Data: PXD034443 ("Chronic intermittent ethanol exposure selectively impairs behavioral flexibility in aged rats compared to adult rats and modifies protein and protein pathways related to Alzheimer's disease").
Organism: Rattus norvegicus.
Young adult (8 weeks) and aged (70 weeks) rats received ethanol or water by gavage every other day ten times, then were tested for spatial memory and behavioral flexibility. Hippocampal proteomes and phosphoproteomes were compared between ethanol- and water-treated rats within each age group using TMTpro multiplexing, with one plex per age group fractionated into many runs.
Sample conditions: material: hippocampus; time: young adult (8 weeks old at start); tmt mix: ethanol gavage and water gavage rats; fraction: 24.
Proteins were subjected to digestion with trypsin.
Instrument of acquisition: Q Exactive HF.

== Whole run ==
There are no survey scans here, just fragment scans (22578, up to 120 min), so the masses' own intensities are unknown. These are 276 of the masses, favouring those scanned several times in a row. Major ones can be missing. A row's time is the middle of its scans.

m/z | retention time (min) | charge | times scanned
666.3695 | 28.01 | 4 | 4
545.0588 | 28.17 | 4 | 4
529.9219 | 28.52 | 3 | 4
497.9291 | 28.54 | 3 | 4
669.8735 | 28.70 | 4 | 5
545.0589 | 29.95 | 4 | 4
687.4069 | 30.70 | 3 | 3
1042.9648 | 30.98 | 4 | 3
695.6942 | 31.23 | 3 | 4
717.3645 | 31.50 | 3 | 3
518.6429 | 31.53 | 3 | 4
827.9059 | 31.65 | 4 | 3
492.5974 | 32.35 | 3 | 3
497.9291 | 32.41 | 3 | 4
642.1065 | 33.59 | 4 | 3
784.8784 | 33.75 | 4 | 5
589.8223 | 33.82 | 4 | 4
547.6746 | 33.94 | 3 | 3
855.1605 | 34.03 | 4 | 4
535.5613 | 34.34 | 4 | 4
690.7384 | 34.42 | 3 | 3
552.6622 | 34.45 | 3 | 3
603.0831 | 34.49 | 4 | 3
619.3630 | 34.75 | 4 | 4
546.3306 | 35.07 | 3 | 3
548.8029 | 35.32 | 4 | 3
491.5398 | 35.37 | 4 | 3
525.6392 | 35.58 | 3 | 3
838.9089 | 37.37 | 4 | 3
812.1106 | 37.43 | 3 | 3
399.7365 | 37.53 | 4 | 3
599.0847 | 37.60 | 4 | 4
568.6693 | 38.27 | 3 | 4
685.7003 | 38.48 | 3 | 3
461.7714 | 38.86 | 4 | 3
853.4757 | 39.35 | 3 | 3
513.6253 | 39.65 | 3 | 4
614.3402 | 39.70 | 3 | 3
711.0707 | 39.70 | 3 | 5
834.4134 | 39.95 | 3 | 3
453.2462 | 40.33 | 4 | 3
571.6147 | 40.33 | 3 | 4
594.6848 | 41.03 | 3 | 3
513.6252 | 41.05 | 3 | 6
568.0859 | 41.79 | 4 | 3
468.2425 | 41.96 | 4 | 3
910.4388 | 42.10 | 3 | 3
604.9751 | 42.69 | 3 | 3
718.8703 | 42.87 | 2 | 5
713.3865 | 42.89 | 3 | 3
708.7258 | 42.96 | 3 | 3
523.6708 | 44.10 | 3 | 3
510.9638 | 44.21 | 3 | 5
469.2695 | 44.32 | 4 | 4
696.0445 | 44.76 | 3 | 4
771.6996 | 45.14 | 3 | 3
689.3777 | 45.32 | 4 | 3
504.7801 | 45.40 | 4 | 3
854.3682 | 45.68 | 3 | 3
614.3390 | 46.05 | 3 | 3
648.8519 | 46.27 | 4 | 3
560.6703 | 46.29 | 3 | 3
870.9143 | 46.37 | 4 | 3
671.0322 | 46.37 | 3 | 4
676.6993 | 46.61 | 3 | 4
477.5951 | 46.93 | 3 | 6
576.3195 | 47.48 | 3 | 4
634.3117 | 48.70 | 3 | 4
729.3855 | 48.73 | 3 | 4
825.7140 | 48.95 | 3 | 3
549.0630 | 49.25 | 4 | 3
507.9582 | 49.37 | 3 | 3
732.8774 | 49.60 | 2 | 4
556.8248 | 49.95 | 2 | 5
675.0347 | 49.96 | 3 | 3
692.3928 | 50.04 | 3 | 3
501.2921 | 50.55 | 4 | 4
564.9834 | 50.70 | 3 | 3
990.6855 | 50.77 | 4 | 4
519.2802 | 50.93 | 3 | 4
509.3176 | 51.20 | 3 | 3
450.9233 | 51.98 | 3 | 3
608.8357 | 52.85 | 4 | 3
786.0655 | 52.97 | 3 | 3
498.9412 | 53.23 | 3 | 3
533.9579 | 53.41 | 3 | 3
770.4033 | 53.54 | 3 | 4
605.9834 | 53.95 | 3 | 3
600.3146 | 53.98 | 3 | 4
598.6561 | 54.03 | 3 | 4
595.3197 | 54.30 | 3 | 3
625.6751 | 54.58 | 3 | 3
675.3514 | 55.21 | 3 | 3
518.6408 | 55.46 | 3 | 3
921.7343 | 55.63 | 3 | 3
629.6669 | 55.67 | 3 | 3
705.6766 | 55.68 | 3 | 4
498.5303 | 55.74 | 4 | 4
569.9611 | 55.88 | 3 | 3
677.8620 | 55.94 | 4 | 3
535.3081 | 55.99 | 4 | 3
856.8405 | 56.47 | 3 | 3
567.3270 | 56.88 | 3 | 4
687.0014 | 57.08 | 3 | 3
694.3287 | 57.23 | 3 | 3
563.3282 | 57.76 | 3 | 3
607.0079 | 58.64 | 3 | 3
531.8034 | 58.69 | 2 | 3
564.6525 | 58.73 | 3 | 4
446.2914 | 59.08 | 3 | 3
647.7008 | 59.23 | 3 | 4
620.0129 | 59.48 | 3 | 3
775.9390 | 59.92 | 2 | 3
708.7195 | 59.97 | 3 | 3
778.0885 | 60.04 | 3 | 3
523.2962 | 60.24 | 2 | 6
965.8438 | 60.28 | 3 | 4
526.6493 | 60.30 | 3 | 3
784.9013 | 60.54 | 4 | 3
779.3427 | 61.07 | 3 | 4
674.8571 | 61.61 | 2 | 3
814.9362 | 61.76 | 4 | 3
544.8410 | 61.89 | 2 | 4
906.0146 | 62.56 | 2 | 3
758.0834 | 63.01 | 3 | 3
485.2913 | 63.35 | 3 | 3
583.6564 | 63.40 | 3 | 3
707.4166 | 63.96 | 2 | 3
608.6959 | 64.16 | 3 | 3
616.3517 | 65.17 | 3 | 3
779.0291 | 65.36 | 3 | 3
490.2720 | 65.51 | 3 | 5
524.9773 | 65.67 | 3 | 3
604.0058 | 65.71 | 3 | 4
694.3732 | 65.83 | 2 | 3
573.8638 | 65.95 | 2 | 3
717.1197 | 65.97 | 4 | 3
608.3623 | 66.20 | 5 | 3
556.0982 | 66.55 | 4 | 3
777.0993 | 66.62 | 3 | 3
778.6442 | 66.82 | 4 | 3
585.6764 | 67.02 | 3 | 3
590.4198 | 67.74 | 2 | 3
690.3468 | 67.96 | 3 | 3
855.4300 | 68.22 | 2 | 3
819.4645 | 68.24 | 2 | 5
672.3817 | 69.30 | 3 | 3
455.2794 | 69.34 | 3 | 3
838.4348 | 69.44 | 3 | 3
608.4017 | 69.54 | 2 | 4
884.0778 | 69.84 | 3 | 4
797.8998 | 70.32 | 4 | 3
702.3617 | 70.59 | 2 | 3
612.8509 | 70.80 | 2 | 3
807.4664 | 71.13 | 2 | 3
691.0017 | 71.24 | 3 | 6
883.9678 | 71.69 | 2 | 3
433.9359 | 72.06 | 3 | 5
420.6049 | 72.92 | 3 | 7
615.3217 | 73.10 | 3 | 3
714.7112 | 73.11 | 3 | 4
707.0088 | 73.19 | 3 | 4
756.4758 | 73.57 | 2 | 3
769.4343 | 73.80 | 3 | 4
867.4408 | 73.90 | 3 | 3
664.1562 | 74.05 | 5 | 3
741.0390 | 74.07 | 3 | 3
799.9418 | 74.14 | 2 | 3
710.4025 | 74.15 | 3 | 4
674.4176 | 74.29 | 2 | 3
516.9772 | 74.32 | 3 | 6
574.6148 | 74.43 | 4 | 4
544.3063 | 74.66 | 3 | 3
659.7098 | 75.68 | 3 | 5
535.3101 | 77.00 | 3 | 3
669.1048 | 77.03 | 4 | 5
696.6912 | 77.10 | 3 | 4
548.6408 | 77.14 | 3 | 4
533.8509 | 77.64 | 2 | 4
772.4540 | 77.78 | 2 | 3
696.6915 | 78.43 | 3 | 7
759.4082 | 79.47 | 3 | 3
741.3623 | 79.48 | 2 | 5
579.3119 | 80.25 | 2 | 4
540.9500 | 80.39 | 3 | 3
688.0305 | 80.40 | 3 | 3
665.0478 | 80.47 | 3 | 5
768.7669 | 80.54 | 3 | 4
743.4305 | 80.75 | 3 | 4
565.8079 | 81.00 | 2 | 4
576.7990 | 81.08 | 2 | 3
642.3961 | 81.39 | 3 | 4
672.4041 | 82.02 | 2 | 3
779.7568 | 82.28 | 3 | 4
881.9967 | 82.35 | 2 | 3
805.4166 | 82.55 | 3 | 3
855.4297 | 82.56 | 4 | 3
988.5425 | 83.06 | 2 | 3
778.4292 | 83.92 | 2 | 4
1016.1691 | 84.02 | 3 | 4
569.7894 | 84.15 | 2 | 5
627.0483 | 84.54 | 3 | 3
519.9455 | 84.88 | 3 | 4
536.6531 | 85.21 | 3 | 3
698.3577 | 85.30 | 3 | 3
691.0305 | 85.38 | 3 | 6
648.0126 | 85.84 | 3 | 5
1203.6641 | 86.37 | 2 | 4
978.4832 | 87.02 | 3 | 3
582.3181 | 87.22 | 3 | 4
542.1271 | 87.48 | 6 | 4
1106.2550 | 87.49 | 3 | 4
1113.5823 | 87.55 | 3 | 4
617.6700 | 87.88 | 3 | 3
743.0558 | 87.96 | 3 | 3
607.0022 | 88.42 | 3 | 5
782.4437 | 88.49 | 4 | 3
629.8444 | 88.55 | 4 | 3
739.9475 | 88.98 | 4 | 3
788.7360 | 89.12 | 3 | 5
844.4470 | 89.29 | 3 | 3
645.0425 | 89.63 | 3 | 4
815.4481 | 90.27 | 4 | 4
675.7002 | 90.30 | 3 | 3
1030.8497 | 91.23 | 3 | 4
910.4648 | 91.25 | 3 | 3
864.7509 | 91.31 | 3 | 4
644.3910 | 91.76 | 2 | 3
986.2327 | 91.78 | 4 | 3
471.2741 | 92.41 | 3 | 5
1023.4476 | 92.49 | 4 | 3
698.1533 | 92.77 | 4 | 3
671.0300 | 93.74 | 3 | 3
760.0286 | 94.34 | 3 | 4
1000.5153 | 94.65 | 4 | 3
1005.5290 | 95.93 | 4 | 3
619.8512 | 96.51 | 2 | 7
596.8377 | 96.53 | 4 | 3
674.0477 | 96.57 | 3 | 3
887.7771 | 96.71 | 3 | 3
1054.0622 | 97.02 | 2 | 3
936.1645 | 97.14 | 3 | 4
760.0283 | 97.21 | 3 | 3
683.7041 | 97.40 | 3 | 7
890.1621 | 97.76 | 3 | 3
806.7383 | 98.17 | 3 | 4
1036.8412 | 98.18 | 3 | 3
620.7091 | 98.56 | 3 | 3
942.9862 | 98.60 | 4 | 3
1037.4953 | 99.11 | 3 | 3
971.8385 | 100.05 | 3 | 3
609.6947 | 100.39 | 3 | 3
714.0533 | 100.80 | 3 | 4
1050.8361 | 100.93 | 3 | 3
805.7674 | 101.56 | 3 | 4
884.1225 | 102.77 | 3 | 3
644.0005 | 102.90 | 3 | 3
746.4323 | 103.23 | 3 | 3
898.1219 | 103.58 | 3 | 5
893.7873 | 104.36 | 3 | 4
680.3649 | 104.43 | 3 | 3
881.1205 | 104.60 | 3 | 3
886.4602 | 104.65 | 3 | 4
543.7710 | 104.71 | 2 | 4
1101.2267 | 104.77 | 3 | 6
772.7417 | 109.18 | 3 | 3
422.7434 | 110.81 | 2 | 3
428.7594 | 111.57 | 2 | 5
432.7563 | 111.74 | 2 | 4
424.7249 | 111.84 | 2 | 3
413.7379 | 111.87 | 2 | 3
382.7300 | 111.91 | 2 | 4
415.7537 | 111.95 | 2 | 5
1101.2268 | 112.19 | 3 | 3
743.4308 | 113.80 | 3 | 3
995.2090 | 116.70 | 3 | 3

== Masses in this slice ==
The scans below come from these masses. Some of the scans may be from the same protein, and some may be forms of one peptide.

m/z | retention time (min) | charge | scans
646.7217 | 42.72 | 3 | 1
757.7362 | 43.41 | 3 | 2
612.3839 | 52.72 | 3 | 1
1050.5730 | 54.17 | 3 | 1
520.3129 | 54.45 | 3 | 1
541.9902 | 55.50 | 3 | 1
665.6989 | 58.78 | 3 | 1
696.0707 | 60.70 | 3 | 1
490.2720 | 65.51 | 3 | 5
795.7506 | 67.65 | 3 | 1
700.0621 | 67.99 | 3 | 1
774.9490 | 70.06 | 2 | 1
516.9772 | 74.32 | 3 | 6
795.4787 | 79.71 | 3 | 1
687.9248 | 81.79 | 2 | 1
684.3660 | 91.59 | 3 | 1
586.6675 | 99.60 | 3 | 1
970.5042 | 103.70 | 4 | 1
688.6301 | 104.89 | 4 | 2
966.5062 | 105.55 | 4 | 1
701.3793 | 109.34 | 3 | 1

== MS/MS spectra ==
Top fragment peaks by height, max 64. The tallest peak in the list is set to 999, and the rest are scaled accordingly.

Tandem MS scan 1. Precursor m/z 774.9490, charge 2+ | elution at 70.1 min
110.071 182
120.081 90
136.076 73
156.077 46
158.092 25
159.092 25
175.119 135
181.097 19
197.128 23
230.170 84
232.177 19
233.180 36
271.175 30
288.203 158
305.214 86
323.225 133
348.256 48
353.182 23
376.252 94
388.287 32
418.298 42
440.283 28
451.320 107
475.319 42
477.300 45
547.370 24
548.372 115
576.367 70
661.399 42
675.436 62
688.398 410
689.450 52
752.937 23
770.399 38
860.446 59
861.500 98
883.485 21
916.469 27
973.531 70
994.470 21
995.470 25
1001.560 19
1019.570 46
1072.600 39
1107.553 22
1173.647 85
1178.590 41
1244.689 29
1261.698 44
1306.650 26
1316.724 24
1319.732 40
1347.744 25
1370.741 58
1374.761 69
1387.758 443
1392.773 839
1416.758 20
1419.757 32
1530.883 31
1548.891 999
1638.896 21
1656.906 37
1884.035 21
Fragment matches: [(158.092, "y1-17"), (175.119, "y1"), (271.175, "y2-17"), (288.203, "y2"), (305.214, "cleaved tag"), (348.256, "a1"), (376.252, "b1"), (477.300, "b2"), (548.372, "a3"), (576.367, "b3"), (688.398, "y6"), (689.450, "b4"), (860.446, "y8"), (861.500, "b6"), (973.531, "y9"), (1001.560, "b8-18"), (1019.570, "b8"), (1072.600, "y10"), (1173.647, "y11"), (1261.698, "b10"), (1548.891, "parent")]
Best match: [TMTpro]-ATVLGDGTLEIR
Confidence in the match: 99%

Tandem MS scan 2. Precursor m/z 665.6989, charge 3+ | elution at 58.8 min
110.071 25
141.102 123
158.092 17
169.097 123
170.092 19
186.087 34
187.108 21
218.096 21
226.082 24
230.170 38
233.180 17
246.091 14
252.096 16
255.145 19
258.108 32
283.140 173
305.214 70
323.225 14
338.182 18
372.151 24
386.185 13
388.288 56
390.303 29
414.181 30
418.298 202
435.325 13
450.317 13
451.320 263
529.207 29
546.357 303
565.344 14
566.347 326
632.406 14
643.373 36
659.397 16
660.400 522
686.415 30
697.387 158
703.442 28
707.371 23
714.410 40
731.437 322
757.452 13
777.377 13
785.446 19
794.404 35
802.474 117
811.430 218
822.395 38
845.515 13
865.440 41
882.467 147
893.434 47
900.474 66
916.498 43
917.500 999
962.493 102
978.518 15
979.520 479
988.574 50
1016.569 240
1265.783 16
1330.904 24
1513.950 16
Fragment matches: [(141.102, "PA-28 internal"), (158.092, "NA-28 internal"), (169.097, "PA internal"), (186.087, "NA internal"), (218.096, "NM-28 internal"), (246.091, "NM internal"), (258.108, "AAD internal"), (283.140, "PAN internal"), (305.214, "cleaved tag"), (372.151, "NAAD internal"), (390.303, "a1"), (414.181, "PANM internal"), (418.298, "b1"), (451.320, "y1"), (529.207, "PANMD internal"), (546.357, "b2"), (566.347, "y2"), (632.406, "a3"), (643.373, "b3-17"), (660.400, "b3"), (697.387, "y3"), (703.442, "a4"), (714.410, "b4-17"), (731.437, "b4"), (785.446, "b5-17"), (794.404, "y4-17"), (802.474, "b5"), (811.430, "y4"), (865.440, "y5-17"), (882.467, "y5"), (900.474, "b6-17"), (917.500, "b6"), (962.493, "y6-17"), (979.520, "y6"), (988.574, "a7"), (1016.569, "b7")]
Best match: [TMTpro]-LQNAADVPANMDK[TMTpro]
Confidence in the match: 99%

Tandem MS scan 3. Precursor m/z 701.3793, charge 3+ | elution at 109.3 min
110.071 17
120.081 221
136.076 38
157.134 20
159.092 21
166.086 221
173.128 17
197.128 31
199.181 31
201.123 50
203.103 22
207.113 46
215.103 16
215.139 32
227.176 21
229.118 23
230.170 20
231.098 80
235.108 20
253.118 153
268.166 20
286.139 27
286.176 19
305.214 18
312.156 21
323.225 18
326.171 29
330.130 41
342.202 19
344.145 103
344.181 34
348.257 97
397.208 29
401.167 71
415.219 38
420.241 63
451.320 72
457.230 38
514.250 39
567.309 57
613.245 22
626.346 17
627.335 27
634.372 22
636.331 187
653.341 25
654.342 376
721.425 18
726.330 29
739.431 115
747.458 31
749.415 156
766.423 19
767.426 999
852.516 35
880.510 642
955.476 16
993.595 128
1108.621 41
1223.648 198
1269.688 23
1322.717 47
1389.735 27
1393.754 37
Fragment matches: [(120.081, "immonium F"), (166.086, "y1"), (173.128, "SL-28 internal"), (197.128, "IT-18 internal"), (199.181, "LI-28 internal"), (201.123, "SL internal"), (203.103, "TE-28 internal"), (215.103, "DV internal"), (215.139, "IT internal"), (227.176, "LI internal"), (229.118, "LD internal"), (231.098, "TE internal"), (235.108, "y2-18"), (253.118, "y2"), (268.166, "AIT-18 internal"), (286.139, "DVA internal"), (286.176, "AIT internal"), (305.214, "cleaved tag"), (326.171, "ITE-18 internal"), (330.130, "DDV internal"), (342.202, "ILD internal"), (344.145, "LDD internal"), (344.181, "ITE internal"), (401.167, "DDVA internal"), (415.219, "AITE internal"), (420.241, "b1"), (457.230, "ILDD internal"), (567.309, "b2"), (626.346, "a3"), (636.331, "b3-18"), (654.342, "b3"), (739.431, "a4"), (749.415, "b4-18"), (767.426, "b4"), (852.516, "a5"), (880.510, "b5"), (993.595, "b6"), (1108.621, "b7"), (1223.648, "b8"), (1322.717, "b9"), (1393.754, "b10")]
Best match: [TMTpro]-DFSLILDDVAITELSF
Confidence in the match: 99%

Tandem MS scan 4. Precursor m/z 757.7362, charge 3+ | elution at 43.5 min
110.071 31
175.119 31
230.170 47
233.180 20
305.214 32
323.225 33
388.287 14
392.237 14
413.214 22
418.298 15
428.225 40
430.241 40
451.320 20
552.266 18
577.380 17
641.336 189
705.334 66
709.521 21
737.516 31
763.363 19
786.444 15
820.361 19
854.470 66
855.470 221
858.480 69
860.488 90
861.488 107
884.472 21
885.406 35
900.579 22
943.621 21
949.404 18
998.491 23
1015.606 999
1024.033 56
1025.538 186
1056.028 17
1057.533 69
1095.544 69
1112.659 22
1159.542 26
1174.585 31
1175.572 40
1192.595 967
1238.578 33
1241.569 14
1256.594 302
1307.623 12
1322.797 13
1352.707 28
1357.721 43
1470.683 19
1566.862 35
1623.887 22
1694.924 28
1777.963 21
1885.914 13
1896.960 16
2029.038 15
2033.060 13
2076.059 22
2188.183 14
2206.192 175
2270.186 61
Fragment matches: [(175.119, "y1"), (305.214, "cleaved tag"), (413.214, "y4-17"), (430.241, "y4"), (552.266, "PPLED internal"), (641.336, "y7-64"), (705.334, "y7"), (709.521, "a1"), (737.516, "b1"), (820.361, "y8"), (885.406, "y9-64"), (900.579, "b2"), (949.404, "y9"), (998.491, "y10-64"), (1015.606, "b3"), (1095.544, "y11-64"), (1112.659, "b4"), (1159.542, "y11"), (1192.595, "y12-64"), (1238.578, "y12-18"), (1256.594, "y12"), (1307.623, "y13-64"), (1322.797, "b6"), (1470.683, "y14-64"), (1566.862, "b8"), (1623.887, "b9"), (1694.924, "b10"), (1777.963, "b11-64")]
Best match: [TMTpro]-K[TMTpro]YDPPLEDGAM[Oxidation]PSAR
Confidence in the match: 99%

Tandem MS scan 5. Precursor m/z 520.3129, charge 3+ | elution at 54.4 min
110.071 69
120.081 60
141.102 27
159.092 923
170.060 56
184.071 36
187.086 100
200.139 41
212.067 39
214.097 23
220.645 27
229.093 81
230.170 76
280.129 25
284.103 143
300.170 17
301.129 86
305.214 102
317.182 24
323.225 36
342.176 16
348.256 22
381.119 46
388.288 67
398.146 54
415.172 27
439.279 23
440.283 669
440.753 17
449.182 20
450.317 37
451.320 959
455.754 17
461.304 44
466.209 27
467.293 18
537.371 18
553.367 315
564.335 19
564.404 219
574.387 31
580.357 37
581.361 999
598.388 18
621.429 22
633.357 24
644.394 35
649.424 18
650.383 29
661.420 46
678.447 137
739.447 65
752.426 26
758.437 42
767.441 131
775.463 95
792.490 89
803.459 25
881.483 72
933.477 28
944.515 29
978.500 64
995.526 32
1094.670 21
Fragment matches: [(159.092, "immonium W"), (229.093, "NN internal"), (300.170, "LW internal"), (301.129, "WN internal"), (305.214, "cleaved tag"), (342.176, "NNI internal"), (415.172, "WNN internal"), (440.283, "a1"), (451.320, "y1"), (553.367, "a2"), (564.404, "y2"), (581.361, "b2"), (661.420, "y3-17"), (678.447, "y3"), (739.447, "a3"), (767.441, "b3"), (775.463, "y4-17"), (792.490, "y4"), (881.483, "b4"), (978.500, "b5-17"), (995.526, "b5")]
Best match: [TMTpro]-YLWNNIK[TMTpro]
Confidence in the match: 99%

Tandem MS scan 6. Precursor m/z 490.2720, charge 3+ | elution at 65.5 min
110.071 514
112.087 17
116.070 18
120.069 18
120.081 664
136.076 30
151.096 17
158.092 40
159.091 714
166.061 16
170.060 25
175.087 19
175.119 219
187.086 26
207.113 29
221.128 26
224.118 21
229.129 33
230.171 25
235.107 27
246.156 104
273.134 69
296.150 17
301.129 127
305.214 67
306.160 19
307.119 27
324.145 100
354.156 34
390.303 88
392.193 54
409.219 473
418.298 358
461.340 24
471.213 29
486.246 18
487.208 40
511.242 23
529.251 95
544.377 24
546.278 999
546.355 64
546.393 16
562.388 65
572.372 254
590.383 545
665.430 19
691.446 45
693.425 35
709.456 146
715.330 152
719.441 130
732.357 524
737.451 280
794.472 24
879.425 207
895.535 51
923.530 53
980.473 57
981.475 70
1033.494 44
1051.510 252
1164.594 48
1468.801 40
Fragment matches: [(110.071, "immonium H"), (112.087, "immonium R-17"), (120.081, "immonium F"), (136.076, "immonium Y"), (158.092, "y1-17"), (159.091, "immonium W"), (175.119, "y1"), (207.113, "YA-28 internal"), (229.129, "y2-17"), (235.107, "YA internal"), (246.156, "y2"), (273.134, "HY-28 internal"), (296.150, "WH-28 internal"), (301.129, "HY internal"), (305.214, "cleaved tag"), (324.145, "WH internal"), (390.303, "a1"), (392.193, "y3-17"), (409.219, "y3"), (418.298, "b1"), (461.340, "a2"), (471.213, "FWH internal"), (487.208, "WHY internal"), (529.251, "y4-17"), (546.278, "y4"), (562.388, "a3"), (572.372, "b3-18"), (590.383, "b3"), (709.456, "a4"), (715.330, "y5-17"), (719.441, "b4-18"), (732.357, "y5"), (737.451, "b4"), (879.425, "y6"), (895.535, "a5"), (923.530, "b5"), (980.473, "y7"), (981.475, "y7+i"), (1033.494, "y8-18"), (1051.510, "y8"), (1468.801, "parent")]
Best match: [TMTpro]-LATFWHYAR
Confidence in the match: 99%

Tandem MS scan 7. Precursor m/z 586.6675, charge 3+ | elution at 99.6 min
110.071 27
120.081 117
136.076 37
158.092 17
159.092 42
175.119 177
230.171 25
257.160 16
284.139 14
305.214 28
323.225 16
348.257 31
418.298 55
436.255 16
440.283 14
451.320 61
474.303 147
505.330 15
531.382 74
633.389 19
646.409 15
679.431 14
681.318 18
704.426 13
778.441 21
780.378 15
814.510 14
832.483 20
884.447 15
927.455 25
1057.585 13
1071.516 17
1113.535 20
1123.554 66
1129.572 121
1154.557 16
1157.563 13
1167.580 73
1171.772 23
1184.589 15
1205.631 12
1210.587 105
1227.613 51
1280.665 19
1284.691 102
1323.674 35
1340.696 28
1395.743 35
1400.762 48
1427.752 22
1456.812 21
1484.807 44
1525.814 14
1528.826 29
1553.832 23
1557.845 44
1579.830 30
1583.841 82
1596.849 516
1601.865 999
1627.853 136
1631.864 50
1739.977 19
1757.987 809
Fragment matches: [(120.081, "immonium F"), (158.092, "y1-17"), (159.092, "immonium W"), (175.119, "y1"), (257.160, "y2-17"), (305.214, "cleaved tag"), (418.298, "b1"), (474.303, "y4"), (531.382, "b2"), (681.318, "y6-17"), (780.378, "y7-17"), (814.510, "b4"), (927.455, "y8-17"), (1113.535, "y9-17"), (1210.587, "y10-17"), (1227.613, "y10"), (1284.691, "b8"), (1323.674, "y11-17"), (1340.696, "y11"), (1456.812, "a10"), (1484.807, "b10"), (1757.987, "parent")]
Best match: [TMTpro]-IIPWFVSDVTVR and a sodium ion in place of a proton (+21.982 Da), position not fixed by the fragments
Confidence in the match: 90%

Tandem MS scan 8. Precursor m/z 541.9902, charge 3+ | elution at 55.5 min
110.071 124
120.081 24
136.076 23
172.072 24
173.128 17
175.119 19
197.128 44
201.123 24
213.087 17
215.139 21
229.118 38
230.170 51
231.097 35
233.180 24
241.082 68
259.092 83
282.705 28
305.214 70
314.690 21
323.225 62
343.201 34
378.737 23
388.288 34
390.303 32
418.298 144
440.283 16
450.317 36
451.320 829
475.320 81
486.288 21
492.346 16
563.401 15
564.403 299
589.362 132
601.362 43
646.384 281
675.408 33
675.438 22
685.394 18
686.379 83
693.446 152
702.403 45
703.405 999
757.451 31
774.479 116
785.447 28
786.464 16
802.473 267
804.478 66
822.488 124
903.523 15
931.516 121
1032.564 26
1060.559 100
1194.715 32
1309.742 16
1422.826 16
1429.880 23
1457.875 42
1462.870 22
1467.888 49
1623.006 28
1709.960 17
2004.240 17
Fragment matches: [(172.072, "GN internal"), (201.123, "VE-28 internal"), (229.118, "VE internal"), (231.097, "EE-28 internal"), (241.082, "EE-18 internal"), (259.092, "EE internal"), (282.705, "y2^2"), (305.214, "cleaved tag"), (390.303, "a1"), (418.298, "b1"), (451.320, "y1"), (475.320, "b2"), (564.403, "y2"), (589.362, "b3"), (646.384, "b4"), (675.408, "a5"), (675.438, "y3-18"), (685.394, "b5-18"), (686.379, "b5-17"), (693.446, "y3"), (703.405, "b5"), (774.479, "a6"), (785.447, "b6-17"), (802.473, "b6"), (804.478, "y4-18"), (822.488, "y4"), (903.523, "a7"), (931.516, "b7"), (1032.564, "a8"), (1060.559, "b8")]
Best match: [TMTpro]-IGNGGVEEIK[TMTpro]
Confidence in the match: 99%

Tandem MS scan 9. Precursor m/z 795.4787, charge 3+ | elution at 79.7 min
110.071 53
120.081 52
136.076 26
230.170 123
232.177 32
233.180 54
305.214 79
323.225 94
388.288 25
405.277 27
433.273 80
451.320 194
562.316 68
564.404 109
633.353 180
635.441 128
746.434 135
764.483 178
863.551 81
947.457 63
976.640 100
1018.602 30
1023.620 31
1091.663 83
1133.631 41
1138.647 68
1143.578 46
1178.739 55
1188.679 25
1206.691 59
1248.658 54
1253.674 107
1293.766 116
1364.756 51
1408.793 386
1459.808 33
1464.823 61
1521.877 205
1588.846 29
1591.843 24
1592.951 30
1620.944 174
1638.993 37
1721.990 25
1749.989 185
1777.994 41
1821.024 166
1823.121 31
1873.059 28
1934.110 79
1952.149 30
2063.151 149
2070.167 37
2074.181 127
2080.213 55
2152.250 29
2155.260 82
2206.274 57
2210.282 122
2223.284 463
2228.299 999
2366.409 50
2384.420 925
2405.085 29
Fragment matches: [(305.214, "cleaved tag"), (405.277, "a1"), (433.273, "b1"), (451.320, "y1"), (562.316, "b2"), (564.404, "y2"), (633.353, "b3"), (635.441, "y3"), (746.434, "b4"), (764.483, "y4"), (863.551, "y5"), (976.640, "y6"), (1091.663, "y7"), (1178.739, "b5"), (1188.679, "y8-18"), (1206.691, "y8"), (1293.766, "b6"), (1408.793, "b7"), (1521.877, "b8"), (1592.951, "a9"), (1620.944, "b9"), (1638.993, "y9"), (1721.990, "a10"), (1749.989, "b10"), (1821.024, "b11"), (1823.121, "y11"), (1934.110, "b12"), (1952.149, "y12"), (2384.420, "parent")]
Best match: [TMTpro]-QEALK[TMTpro]N[Deamidated]DLVEALK[TMTpro]
Confidence in the match: 99%

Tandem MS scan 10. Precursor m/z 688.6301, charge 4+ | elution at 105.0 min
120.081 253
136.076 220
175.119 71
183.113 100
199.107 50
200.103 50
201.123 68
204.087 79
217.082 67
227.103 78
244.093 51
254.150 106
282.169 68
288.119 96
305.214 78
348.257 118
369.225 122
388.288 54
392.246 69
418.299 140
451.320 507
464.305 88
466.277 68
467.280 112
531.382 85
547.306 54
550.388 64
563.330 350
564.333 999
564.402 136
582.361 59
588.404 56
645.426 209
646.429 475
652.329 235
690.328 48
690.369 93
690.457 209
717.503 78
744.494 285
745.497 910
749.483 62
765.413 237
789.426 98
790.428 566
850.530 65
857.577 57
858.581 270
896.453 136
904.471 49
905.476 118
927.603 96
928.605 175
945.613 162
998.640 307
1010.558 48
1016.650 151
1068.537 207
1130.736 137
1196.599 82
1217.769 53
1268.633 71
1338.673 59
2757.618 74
Fragment matches: [(136.076, "immonium Y"), (175.119, "y1"), (282.169, "y5^2"), (305.214, "cleaved tag"), (369.225, "y3"), (418.299, "b1"), (466.277, "y4"), (531.382, "b2"), (563.330, "y5"), (588.404, "b3"), (645.426, "b4"), (744.494, "b5"), (789.426, "y7"), (857.577, "b6")]
Best match: [TMTpro]-ILGGVISAISEAAAQYNPEPPPPR
Confidence in the match: 90%

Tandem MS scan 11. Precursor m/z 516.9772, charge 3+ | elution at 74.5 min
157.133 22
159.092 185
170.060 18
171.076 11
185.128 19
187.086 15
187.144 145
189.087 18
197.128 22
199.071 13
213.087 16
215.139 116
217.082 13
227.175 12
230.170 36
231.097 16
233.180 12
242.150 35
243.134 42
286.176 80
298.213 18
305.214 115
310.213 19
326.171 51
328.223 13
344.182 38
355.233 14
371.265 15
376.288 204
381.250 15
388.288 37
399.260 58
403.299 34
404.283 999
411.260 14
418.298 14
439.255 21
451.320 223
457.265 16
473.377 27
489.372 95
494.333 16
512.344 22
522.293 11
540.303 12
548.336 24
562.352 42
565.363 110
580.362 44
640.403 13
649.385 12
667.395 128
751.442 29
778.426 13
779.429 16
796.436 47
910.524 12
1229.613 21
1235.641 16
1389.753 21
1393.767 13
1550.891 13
Fragment matches: [(187.144, "a2"), (197.128, "b2-18"), (215.139, "b2"), (286.176, "b3"), (298.213, "LAI internal"), (305.214, "cleaved tag"), (355.233, "ILQ internal"), (371.265, "a4"), (381.250, "b4-18"), (399.260, "b4"), (451.320, "y1"), (494.333, "b5-18"), (512.344, "b5"), (562.352, "y2-18"), (580.362, "y2"), (640.403, "b6"), (649.385, "y3-18"), (667.395, "y3"), (778.426, "y4-18"), (796.436, "y4")]
Best match: TLAILQIESEK[TMTpro]
Confidence in the match: 99%

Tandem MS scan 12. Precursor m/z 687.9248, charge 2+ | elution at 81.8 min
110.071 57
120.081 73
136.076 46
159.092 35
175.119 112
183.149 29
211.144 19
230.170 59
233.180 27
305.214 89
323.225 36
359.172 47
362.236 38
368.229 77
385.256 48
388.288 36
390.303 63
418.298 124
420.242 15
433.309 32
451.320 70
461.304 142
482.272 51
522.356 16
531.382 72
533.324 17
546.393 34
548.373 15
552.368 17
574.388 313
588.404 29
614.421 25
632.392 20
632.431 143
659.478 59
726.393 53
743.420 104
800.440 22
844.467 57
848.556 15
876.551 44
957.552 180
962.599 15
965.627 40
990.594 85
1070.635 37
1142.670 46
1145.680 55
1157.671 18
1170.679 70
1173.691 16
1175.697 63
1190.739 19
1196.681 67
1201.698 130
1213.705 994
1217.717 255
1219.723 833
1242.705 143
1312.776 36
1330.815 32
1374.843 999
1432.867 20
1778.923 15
Fragment matches: [(120.081, "immonium F"), (175.119, "y1"), (305.214, "cleaved tag"), (359.172, "PFN internal"), (368.229, "y3-17"), (385.256, "y3"), (390.303, "a1"), (418.298, "b1"), (482.272, "y4-17"), (531.382, "b2"), (614.421, "b3-18"), (632.431, "b3"), (726.393, "y6-17"), (743.420, "y6"), (844.467, "y7"), (848.556, "a5"), (876.551, "b5"), (957.552, "y8"), (962.599, "a6"), (990.594, "b6"), (1374.843, "parent")]
Best match: [TMTpro]-ILTPFNPIR
Confidence in the match: 70%
Next best: [TMTpro]-ILTPFNPLR (30%)
The sequence fits with Ile and with Leu.

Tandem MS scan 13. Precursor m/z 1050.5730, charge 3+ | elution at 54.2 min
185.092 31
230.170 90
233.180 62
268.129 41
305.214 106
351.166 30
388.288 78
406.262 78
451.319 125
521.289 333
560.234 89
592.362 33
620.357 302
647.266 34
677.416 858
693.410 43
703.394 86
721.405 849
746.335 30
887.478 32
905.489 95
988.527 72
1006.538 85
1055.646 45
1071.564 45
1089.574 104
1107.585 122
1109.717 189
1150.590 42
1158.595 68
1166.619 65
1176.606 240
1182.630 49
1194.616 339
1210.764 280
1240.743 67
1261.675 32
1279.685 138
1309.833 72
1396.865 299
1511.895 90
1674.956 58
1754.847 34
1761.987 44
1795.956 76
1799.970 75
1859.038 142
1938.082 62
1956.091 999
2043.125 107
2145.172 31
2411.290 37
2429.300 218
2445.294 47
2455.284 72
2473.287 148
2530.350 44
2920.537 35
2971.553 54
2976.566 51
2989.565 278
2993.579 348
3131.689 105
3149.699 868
Fragment matches: [(185.092, "PS internal"), (305.214, "cleaved tag"), (406.262, "b1"), (451.319, "y1"), (521.289, "b2"), (560.234, "PPSYD internal"), (592.362, "a3"), (620.357, "b3"), (647.266, "PPSYDS internal"), (677.416, "y3"), (693.410, "a4"), (703.394, "b4-18"), (721.405, "b4"), (887.478, "b6-18"), (905.489, "b6"), (988.527, "b7-18"), (1006.538, "b7"), (1089.574, "b8-18"), (1107.585, "b8"), (1109.717, "y4"), (1166.619, "y16^2"), (1176.606, "b9-18"), (1194.616, "b9"), (1210.764, "y5"), (1309.833, "y6"), (1396.865, "y7"), (1511.895, "y8"), (1674.956, "y9"), (1761.987, "y10"), (1859.038, "y11"), (1938.082, "y12-18"), (1956.091, "y12"), (2043.125, "y13"), (2411.290, "y17-18"), (2429.300, "y17"), (2445.294, "a18"), (2455.284, "b18-18"), (2473.287, "b18"), (2530.350, "y18"), (3149.699, "parent")]
Best match: [TMTpro]-TDVTPSTTSPPSYDSVTK[TMTpro]PEK[TMTpro]
Confidence in the match: 99%

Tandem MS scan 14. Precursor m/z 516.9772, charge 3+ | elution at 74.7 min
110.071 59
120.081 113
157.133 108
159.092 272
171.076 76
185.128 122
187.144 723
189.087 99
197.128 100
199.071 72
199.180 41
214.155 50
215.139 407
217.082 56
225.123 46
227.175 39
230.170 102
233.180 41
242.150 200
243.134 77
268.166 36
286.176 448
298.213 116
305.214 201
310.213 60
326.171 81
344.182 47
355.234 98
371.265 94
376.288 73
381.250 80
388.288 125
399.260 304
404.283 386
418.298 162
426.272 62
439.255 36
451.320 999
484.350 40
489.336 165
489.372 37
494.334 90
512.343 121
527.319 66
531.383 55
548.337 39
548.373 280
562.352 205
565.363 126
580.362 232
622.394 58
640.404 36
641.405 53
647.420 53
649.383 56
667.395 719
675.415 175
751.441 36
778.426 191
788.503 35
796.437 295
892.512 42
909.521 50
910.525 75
The same precursor as scan 11 and at about the same time. Shared peaks include scan 11's b3, b4, b5, b6, y1, y2, y3 and y4.
Fragment matches: [(157.133, "LA-28 internal"), (185.128, "LA internal"), (187.144, "a2"), (189.087, "ES-28 internal"), (197.128, "b2-18"), (199.071, "ES-18 internal"), (199.180, "IL-28 internal"), (214.155, "LQ-28 internal"), (215.139, "b2"), (217.082, "ES internal"), (225.123, "IE-18 internal"), (227.175, "IL internal"), (242.150, "LQ internal"), (243.134, "IE internal"), (268.166, "b3-18"), (286.176, "b3"), (298.213, "LAI internal"), (305.214, "cleaved tag"), (355.234, "ILQ internal"), (371.265, "a4"), (381.250, "b4-18"), (399.260, "b4"), (426.272, "AILQ internal"), (451.320, "y1"), (484.350, "a5"), (494.334, "b5-18"), (512.343, "b5"), (562.352, "y2-18"), (580.362, "y2"), (622.394, "b6-18"), (640.404, "b6"), (649.383, "y3-18"), (667.395, "y3"), (778.426, "y4-18"), (796.437, "y4"), (909.521, "y5")]
Best match: TLAILQIESEK[TMTpro]
Confidence in the match: 99%

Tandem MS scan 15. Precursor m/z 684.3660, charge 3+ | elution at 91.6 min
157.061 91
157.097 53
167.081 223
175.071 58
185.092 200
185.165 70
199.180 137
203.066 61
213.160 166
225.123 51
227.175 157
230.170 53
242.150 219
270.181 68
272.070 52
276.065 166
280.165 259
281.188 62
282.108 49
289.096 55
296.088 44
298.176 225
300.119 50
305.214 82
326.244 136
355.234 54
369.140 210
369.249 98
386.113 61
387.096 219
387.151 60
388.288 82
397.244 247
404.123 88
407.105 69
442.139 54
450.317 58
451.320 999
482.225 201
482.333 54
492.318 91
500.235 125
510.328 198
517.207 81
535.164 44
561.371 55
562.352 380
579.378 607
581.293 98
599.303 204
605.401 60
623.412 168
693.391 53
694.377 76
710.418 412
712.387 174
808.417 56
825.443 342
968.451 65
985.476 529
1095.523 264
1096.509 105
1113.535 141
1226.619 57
Fragment matches: [(157.097, "PS-28 internal"), (167.081, "PS-18 internal"), (175.071, "a2"), (185.092, "PS internal"), (185.165, "IV-28 internal"), (199.180, "LL-28 internal"), (203.066, "b2"), (213.160, "IV internal"), (227.175, "LL internal"), (242.150, "LQ internal"), (276.065, "C[Carbamidomethyl]D internal"), (280.165, "PSI-18 internal"), (282.108, "b3-18"), (289.096, "QC[Carbamidomethyl] internal"), (298.176, "PSI internal"), (300.119, "b3"), (305.214, "cleaved tag"), (326.244, "IVL internal"), (355.234, "LLQ internal"), (369.140, "b4-18"), (387.151, "b4"), (397.244, "PSIV internal"), (404.123, "QC[Carbamidomethyl]D internal"), (407.105, "C[Carbamidomethyl]DM internal"), (451.320, "y1"), (482.225, "b5-18"), (500.235, "b5"), (510.328, "PSIVL internal"), (517.207, "LQC[Carbamidomethyl]D internal"), (535.164, "QC[Carbamidomethyl]DM internal"), (561.371, "y2-18"), (562.352, "y2-17"), (579.378, "y2"), (581.293, "b6-18"), (599.303, "b6"), (623.412, "PSIVLL internal"), (693.391, "y3-17"), (694.377, "b7-18"), (710.418, "y3"), (712.387, "b7"), (808.417, "y4-17"), (825.443, "y4"), (968.451, "y5-17"), (985.476, "y5"), (1095.523, "y6-18"), (1096.509, "y6-17"), (1113.535, "y6"), (1226.619, "y7")]
Best match: SDPSIVLLLQC[Carbamidomethyl]DMQK[TMTpro]
Confidence in the match: 99%

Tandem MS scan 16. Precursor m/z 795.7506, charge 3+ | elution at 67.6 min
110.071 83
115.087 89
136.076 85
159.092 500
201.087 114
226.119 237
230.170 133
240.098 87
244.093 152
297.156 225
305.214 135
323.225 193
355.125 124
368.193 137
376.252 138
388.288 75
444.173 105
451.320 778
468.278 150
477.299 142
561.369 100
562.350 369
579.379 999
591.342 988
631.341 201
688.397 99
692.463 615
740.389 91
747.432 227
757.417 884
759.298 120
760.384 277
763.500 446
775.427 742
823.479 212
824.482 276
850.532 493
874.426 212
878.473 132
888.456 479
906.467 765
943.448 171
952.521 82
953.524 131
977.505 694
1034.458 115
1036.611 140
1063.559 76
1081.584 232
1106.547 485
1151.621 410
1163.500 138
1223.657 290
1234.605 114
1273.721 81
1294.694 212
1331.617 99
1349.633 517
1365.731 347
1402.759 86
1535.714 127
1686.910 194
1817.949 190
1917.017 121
Fragment matches: [(159.092, "immonium W"), (201.087, "AE internal"), (244.093, "QD internal"), (305.214, "cleaved tag"), (376.252, "b1"), (444.173, "AEQD internal"), (451.320, "y1"), (477.299, "b2"), (561.369, "y2-18"), (562.350, "y2-17"), (579.379, "y2"), (591.342, "b3"), (631.341, "y8-18^2"), (688.397, "b4"), (692.463, "y3"), (740.389, "y10^2"), (747.432, "a5"), (757.417, "b5-18"), (763.500, "y4"), (775.427, "b5"), (850.532, "y5"), (878.473, "a6"), (888.456, "b6-18"), (906.467, "b6"), (977.505, "b7"), (1036.611, "y6"), (1106.547, "b8"), (1234.605, "b9"), (1331.617, "b10-18"), (1349.633, "b10"), (1535.714, "b11")]
Best match: [TMTpro]-ATNPSMAEQDWSAIQK[TMTpro]
Confidence in the match: 99%

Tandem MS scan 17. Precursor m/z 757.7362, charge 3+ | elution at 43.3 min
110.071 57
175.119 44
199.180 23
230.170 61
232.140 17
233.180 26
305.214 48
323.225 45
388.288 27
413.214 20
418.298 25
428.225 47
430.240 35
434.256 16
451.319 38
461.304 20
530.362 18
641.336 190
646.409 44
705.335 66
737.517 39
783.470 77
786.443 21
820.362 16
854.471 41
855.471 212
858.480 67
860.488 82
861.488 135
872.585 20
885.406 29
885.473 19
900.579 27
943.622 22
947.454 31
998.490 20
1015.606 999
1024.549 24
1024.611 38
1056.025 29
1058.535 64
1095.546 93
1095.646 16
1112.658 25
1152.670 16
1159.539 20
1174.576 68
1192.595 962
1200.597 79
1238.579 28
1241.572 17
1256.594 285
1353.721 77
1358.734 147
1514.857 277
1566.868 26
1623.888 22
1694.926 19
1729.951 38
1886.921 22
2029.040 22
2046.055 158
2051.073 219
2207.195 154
The same precursor as scan 4 and at about the same time. Shared peaks include scan 4's b9, b10, y1, y4, y7, y8, y11 and y12.
Fragment matches: [(175.119, "y1"), (305.214, "cleaved tag"), (413.214, "y4-17"), (430.240, "y4"), (641.336, "y7-64"), (705.335, "y7"), (737.517, "b1"), (820.362, "y8"), (872.585, "a2"), (885.406, "y9-64"), (900.579, "b2"), (998.490, "y10-64"), (1015.606, "b3"), (1095.546, "y11-64"), (1112.658, "b4"), (1159.539, "y11"), (1192.595, "y12-64"), (1238.579, "y12-18"), (1256.594, "y12"), (1566.868, "b8"), (1623.888, "b9"), (1694.926, "b10")]
Best match: [TMTpro]-K[TMTpro]YDPPLEDGAM[Oxidation]PSAR
Confidence in the match: 99%

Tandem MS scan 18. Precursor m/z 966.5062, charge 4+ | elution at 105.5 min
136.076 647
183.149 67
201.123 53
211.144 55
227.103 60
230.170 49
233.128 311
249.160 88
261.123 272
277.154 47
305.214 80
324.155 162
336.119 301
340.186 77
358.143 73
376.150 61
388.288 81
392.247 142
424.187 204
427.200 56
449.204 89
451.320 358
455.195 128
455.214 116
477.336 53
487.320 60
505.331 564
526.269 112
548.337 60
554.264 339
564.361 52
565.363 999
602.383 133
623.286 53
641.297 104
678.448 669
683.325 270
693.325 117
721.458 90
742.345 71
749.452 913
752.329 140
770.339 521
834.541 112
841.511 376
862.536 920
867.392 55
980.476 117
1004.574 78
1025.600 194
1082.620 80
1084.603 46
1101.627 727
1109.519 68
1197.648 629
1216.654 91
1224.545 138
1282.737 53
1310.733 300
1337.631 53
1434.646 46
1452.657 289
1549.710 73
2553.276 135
Fragment matches: [(136.076, "immonium Y"), (183.149, "LP-28 internal"), (211.144, "LP internal"), (227.103, "PE internal"), (233.128, "PY-28 internal"), (249.160, "IY-28 internal"), (261.123, "PY internal"), (277.154, "IY internal"), (305.214, "cleaved tag"), (324.155, "PPE internal"), (336.119, "YGD internal"), (340.186, "EPL internal"), (358.143, "PEM internal"), (376.150, "DPY internal"), (392.247, "b1"), (424.187, "PYY internal"), (449.204, "IYGD internal"), (451.320, "y1"), (455.195, "PPEM internal"), (455.214, "PLED internal"), (477.336, "a2"), (487.320, "b2-18"), (505.331, "b2"), (548.337, "y2-17"), (554.264, "YYIN internal"), (565.363, "y2"), (602.383, "b3"), (641.297, "PPEMVS internal"), (678.448, "y3"), (683.325, "PLEDLD internal"), (693.325, "PFIYGD internal"), (721.458, "a4"), (749.452, "b4"), (834.541, "a5"), (841.511, "y4"), (862.536, "b5"), (1004.574, "y5"), (1025.600, "b6"), (1082.620, "b7"), (1084.603, "y6-17"), (1101.627, "y6"), (1197.648, "b8"), (1216.654, "y7"), (1282.737, "a9"), (1310.733, "b9"), (2553.276, "y19")]
Best match: [TMTpro]-SLPFIYGDIPPEMVSEPLEDLDPYYINK[TMTpro]
Confidence in the match: 99%

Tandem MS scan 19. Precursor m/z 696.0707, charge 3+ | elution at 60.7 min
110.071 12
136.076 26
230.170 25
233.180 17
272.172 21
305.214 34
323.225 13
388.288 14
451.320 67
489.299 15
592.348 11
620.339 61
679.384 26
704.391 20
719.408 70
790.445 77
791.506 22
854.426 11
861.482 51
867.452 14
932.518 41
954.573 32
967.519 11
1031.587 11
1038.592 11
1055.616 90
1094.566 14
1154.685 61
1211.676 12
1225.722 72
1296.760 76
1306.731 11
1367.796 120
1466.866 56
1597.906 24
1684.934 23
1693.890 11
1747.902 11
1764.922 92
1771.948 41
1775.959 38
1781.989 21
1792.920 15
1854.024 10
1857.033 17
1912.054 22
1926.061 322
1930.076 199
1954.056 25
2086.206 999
Fragment matches: [(136.076, "immonium Y"), (272.172, "y2"), (305.214, "cleaved tag"), (489.299, "b2"), (592.348, "a3"), (620.339, "b3"), (719.408, "b4"), (790.445, "b5"), (791.506, "y4"), (861.482, "b6"), (932.518, "b7"), (954.573, "y5"), (1031.587, "b8"), (1038.592, "y6-17"), (1055.616, "y6"), (1154.685, "y7"), (1225.722, "y8"), (1296.760, "y9"), (1367.796, "y10"), (1466.866, "y11"), (1597.906, "y12"), (1684.934, "y13"), (2086.206, "parent")]
Best match: [TMTpro]-PSMVAAAVTYSK[TMTpro]PR
Confidence in the match: 99%

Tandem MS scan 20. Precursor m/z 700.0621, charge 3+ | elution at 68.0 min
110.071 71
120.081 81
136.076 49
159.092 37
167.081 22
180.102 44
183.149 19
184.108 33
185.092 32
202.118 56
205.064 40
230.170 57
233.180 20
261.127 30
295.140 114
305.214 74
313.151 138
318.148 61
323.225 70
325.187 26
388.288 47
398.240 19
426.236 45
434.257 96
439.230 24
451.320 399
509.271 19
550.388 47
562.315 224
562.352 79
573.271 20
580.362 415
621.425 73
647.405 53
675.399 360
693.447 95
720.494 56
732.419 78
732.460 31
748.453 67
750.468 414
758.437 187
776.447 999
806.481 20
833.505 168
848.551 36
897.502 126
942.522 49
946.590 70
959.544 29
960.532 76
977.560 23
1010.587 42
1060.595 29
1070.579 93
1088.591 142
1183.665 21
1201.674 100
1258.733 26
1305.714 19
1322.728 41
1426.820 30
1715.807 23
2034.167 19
Fragment matches: [(167.081, "PS-18 internal"), (185.092, "PS internal"), (205.064, "M[Oxidation]G internal"), (261.127, "LM[Oxidation] internal"), (295.140, "PSQ-18 internal"), (305.214, "cleaved tag"), (313.151, "PSQ internal"), (318.148, "LM[Oxidation]G internal"), (426.236, "PSQL internal"), (434.257, "b1"), (451.320, "y1"), (562.315, "b2"), (562.352, "y2-18"), (573.271, "PSQLM[Oxidation] internal"), (580.362, "y2"), (647.405, "a3"), (675.399, "b3"), (693.447, "y3"), (732.460, "y4-18"), (748.453, "a4"), (750.468, "y4"), (758.437, "b4-18"), (776.447, "b4"), (833.505, "y5-64"), (897.502, "y5"), (942.522, "b6-18"), (946.590, "y6-64"), (960.532, "b6"), (1010.587, "y6"), (1060.595, "a7"), (1070.579, "b7-18"), (1088.591, "b7"), (1183.665, "b8-18"), (1201.674, "b8"), (1258.733, "y9-64"), (1305.714, "y9-17"), (1322.728, "y9")]
Best match: [TMTpro]-EQLTPSQLM[Oxidation]GLEK[TMTpro]
Confidence in the match: 99%

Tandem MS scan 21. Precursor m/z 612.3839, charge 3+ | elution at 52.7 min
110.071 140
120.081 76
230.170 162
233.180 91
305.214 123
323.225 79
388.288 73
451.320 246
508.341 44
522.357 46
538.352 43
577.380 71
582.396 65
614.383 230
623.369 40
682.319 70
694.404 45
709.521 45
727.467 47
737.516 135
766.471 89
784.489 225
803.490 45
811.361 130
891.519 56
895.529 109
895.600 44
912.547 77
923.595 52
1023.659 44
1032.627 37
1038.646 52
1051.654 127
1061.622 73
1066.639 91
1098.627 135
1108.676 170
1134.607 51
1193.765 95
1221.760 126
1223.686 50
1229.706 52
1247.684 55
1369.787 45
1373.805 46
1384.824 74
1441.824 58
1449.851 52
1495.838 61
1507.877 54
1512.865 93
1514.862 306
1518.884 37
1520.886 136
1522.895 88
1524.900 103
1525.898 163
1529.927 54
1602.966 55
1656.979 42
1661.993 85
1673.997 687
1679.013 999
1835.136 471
Fragment matches: [(305.214, "cleaved tag"), (451.320, "y1"), (614.383, "y2"), (709.521, "a1"), (727.467, "y3"), (737.516, "b1"), (784.489, "y4"), (895.529, "y5-17"), (895.600, "a2"), (912.547, "y5"), (923.595, "b2"), (1023.659, "a3"), (1051.654, "b3"), (1098.627, "y6"), (1108.676, "b4"), (1193.765, "a5"), (1221.760, "b5"), (1384.824, "b6"), (1835.136, "parent")]
Best match: [TMTpro]-K[TMTpro]WQGIYK[TMTpro]
Confidence in the match: 99%

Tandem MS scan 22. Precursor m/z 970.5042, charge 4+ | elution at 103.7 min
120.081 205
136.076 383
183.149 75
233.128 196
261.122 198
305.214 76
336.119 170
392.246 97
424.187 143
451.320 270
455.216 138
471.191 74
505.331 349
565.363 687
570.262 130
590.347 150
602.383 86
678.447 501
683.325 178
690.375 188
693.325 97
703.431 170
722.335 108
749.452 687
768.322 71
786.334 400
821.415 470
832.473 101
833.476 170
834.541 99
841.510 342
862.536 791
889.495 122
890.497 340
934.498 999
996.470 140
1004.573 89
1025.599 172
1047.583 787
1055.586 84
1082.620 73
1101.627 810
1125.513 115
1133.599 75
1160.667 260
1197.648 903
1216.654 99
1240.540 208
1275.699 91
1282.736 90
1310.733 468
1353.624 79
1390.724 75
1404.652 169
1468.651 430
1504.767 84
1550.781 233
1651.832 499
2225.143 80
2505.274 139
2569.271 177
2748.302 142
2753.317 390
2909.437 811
Relative to scan 18, this peptide measures about 15.99 Da heavier. Shared peaks include that scan's b9, y1, y2, y3, y4, y5, y6 and y7. Moved by the same mass: scan 18's y19 to 2569.271.
Fragment matches: [(120.081, "immonium F"), (136.076, "immonium Y"), (233.128, "PY-28 internal"), (261.122, "PY internal"), (305.214, "cleaved tag"), (336.119, "YGD internal"), (392.246, "b1"), (424.187, "PYY internal"), (451.320, "y1"), (455.216, "PLED internal"), (471.191, "PPEM[Oxidation] internal"), (505.331, "b2"), (565.363, "y2"), (570.262, "PPEM[Oxidation]V internal"), (602.383, "b3"), (678.447, "y3"), (683.325, "PLEDLD internal"), (693.325, "PFIYGD internal"), (749.452, "b4"), (834.541, "a5"), (841.510, "y4"), (862.536, "b5"), (1004.573, "y5"), (1025.599, "b6"), (1082.620, "b7"), (1101.627, "y6"), (1197.648, "b8"), (1216.654, "y7"), (1282.736, "a9"), (1310.733, "b9"), (2505.274, "y19-64"), (2569.271, "y19")]
Best match: [TMTpro]-SLPFIYGDIPPEM[Oxidation]VSEPLEDLDPYYINK[TMTpro]
Confidence in the match: 99%
Probably mixed in: [TMTpro]-GVEIEGPLSAQTNWDIAHMISGFE, charge 3, m/z 969.15; its peaks: b3 590.347, b4 703.431, b5 832.473, b6 889.495

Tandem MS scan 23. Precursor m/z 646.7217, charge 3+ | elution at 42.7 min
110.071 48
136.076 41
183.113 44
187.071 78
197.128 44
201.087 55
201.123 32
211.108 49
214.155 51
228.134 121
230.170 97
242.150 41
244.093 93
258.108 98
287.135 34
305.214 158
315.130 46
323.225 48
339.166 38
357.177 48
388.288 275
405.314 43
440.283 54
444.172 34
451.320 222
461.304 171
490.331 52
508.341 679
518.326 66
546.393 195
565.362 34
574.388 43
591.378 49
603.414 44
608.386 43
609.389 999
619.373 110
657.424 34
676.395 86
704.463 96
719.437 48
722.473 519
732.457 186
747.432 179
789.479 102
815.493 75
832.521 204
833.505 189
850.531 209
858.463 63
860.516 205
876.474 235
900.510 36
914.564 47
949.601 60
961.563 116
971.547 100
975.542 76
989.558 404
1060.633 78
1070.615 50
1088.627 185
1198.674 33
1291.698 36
Fragment matches: [(214.155, "QL-28 internal"), (242.150, "QL internal"), (258.108, "b2"), (305.214, "cleaved tag"), (339.166, "b3-18"), (357.177, "b3"), (451.320, "y1"), (490.331, "y2-18"), (508.341, "y2"), (591.378, "y3-18"), (603.414, "AVK[TMTpro] internal"), (609.389, "y3"), (704.463, "y4-18"), (722.473, "y4"), (732.457, "AVK[TMTpro]E internal"), (789.479, "VK[TMTpro]EQ internal"), (832.521, "y5-18"), (833.505, "y5-17"), (850.531, "y5"), (961.563, "y6-18"), (1060.633, "a7"), (1070.615, "b7-18"), (1088.627, "b7"), (1198.674, "b8-18")]
Best match: QEVAVK[TMTpro]EQLTGK[TMTpro]
Confidence in the match: 98%

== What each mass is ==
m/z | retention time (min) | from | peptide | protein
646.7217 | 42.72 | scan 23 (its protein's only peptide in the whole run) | QEVAVK[TMTpro]EQLTGK[TMTpro] | Kif13b (rests on one peptide)
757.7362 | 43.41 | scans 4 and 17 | [TMTpro]-K[TMTpro]YDPPLEDGAM[Oxidation]PSAR | Capzb
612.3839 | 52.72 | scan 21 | [TMTpro]-K[TMTpro]WQGIYK[TMTpro] | Capns1
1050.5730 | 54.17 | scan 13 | [TMTpro]-TDVTPSTTSPPSYDSVTK[TMTpro]PEK[TMTpro] | Scn2a
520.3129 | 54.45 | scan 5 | [TMTpro]-YLWNNIK[TMTpro] | Capns1
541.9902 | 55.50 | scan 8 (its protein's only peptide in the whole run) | [TMTpro]-IGNGGVEEIK[TMTpro] | Stk38l (rests on one peptide)
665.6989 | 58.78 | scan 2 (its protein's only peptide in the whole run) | [TMTpro]-LQNAADVPANMDK[TMTpro] | Nt5c2 (rests on one peptide)
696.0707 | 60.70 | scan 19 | [TMTpro]-PSMVAAAVTYSK[TMTpro]PR | Atp5mg
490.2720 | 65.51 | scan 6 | [TMTpro]-LATFWHYAR | Atp5mg
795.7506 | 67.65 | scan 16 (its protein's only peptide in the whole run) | [TMTpro]-ATNPSMAEQDWSAIQK[TMTpro] | Ears2 (rests on one peptide)
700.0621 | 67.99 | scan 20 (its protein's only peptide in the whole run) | [TMTpro]-EQLTPSQLM[Oxidation]GLEK[TMTpro] | Tfam (rests on one peptide)
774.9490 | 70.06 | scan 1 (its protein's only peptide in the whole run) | [TMTpro]-ATVLGDGTLEIR | Lingo2 (rests on one peptide)
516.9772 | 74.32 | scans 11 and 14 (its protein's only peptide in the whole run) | TLAILQIESEK[TMTpro] | Ndufb5 (rests on one peptide)
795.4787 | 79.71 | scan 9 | [TMTpro]-QEALK[TMTpro]N[Deamidated]DLVEALK[TMTpro] | Capzb
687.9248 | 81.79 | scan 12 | [TMTpro]-ILTPFNPIR (I or L uncertain) | Scn2a (or a close relative)
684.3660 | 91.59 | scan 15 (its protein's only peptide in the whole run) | SDPSIVLLLQC[Carbamidomethyl]DMQK[TMTpro] | Hpcal4 (rests on one peptide)
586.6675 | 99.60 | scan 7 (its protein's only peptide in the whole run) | [TMTpro]-IIPWFVSDVTVR, carrying a sodium ion in place of a proton (+21.982 Da) at an undetermined site | Armt1 (rests on one peptide)
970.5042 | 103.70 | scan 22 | [TMTpro]-SLPFIYGDIPPEM[Oxidation]VSEPLEDLDPYYINK[TMTpro] | Scn2a
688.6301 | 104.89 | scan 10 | [TMTpro]-ILGGVISAISEAAAQYNPEPPPPR | Capns1
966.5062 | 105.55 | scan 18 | [TMTpro]-SLPFIYGDIPPEMVSEPLEDLDPYYINK[TMTpro] | Scn2a
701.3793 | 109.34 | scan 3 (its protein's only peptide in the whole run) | [TMTpro]-DFSLILDDVAITELSF | Phb2 (rests on one peptide)

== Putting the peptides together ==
- Scans 4, 9 and 17: 2 peptides of F-actin-capping protein subunit beta (Capzb, Q5XI32). These scans cover residues 78-92 and 255-267 of its 272 residues.
- Scans 5, 10 and 21: 3 peptides of Calpain small subunit 1 (Capns1, Q64537). These scans cover residues 63-86 and 168-181 of its 270 residues.
- Scans 6 and 19: 2 peptides of ATP synthase F(0) complex subunit g, mitochondrial (Atp5mg, Q6PDU7). These scans cover residues 13-35 of its 103 residues.
- Scans 12, 13, 18 and 22: 3 peptides of Sodium channel protein type 2 subunit alpha (Scn2a, P04775). These scans cover residues 61-88, 111-119 and 1963-1983 of its 2005 residues. 1 of the peptides could also come from a close relative.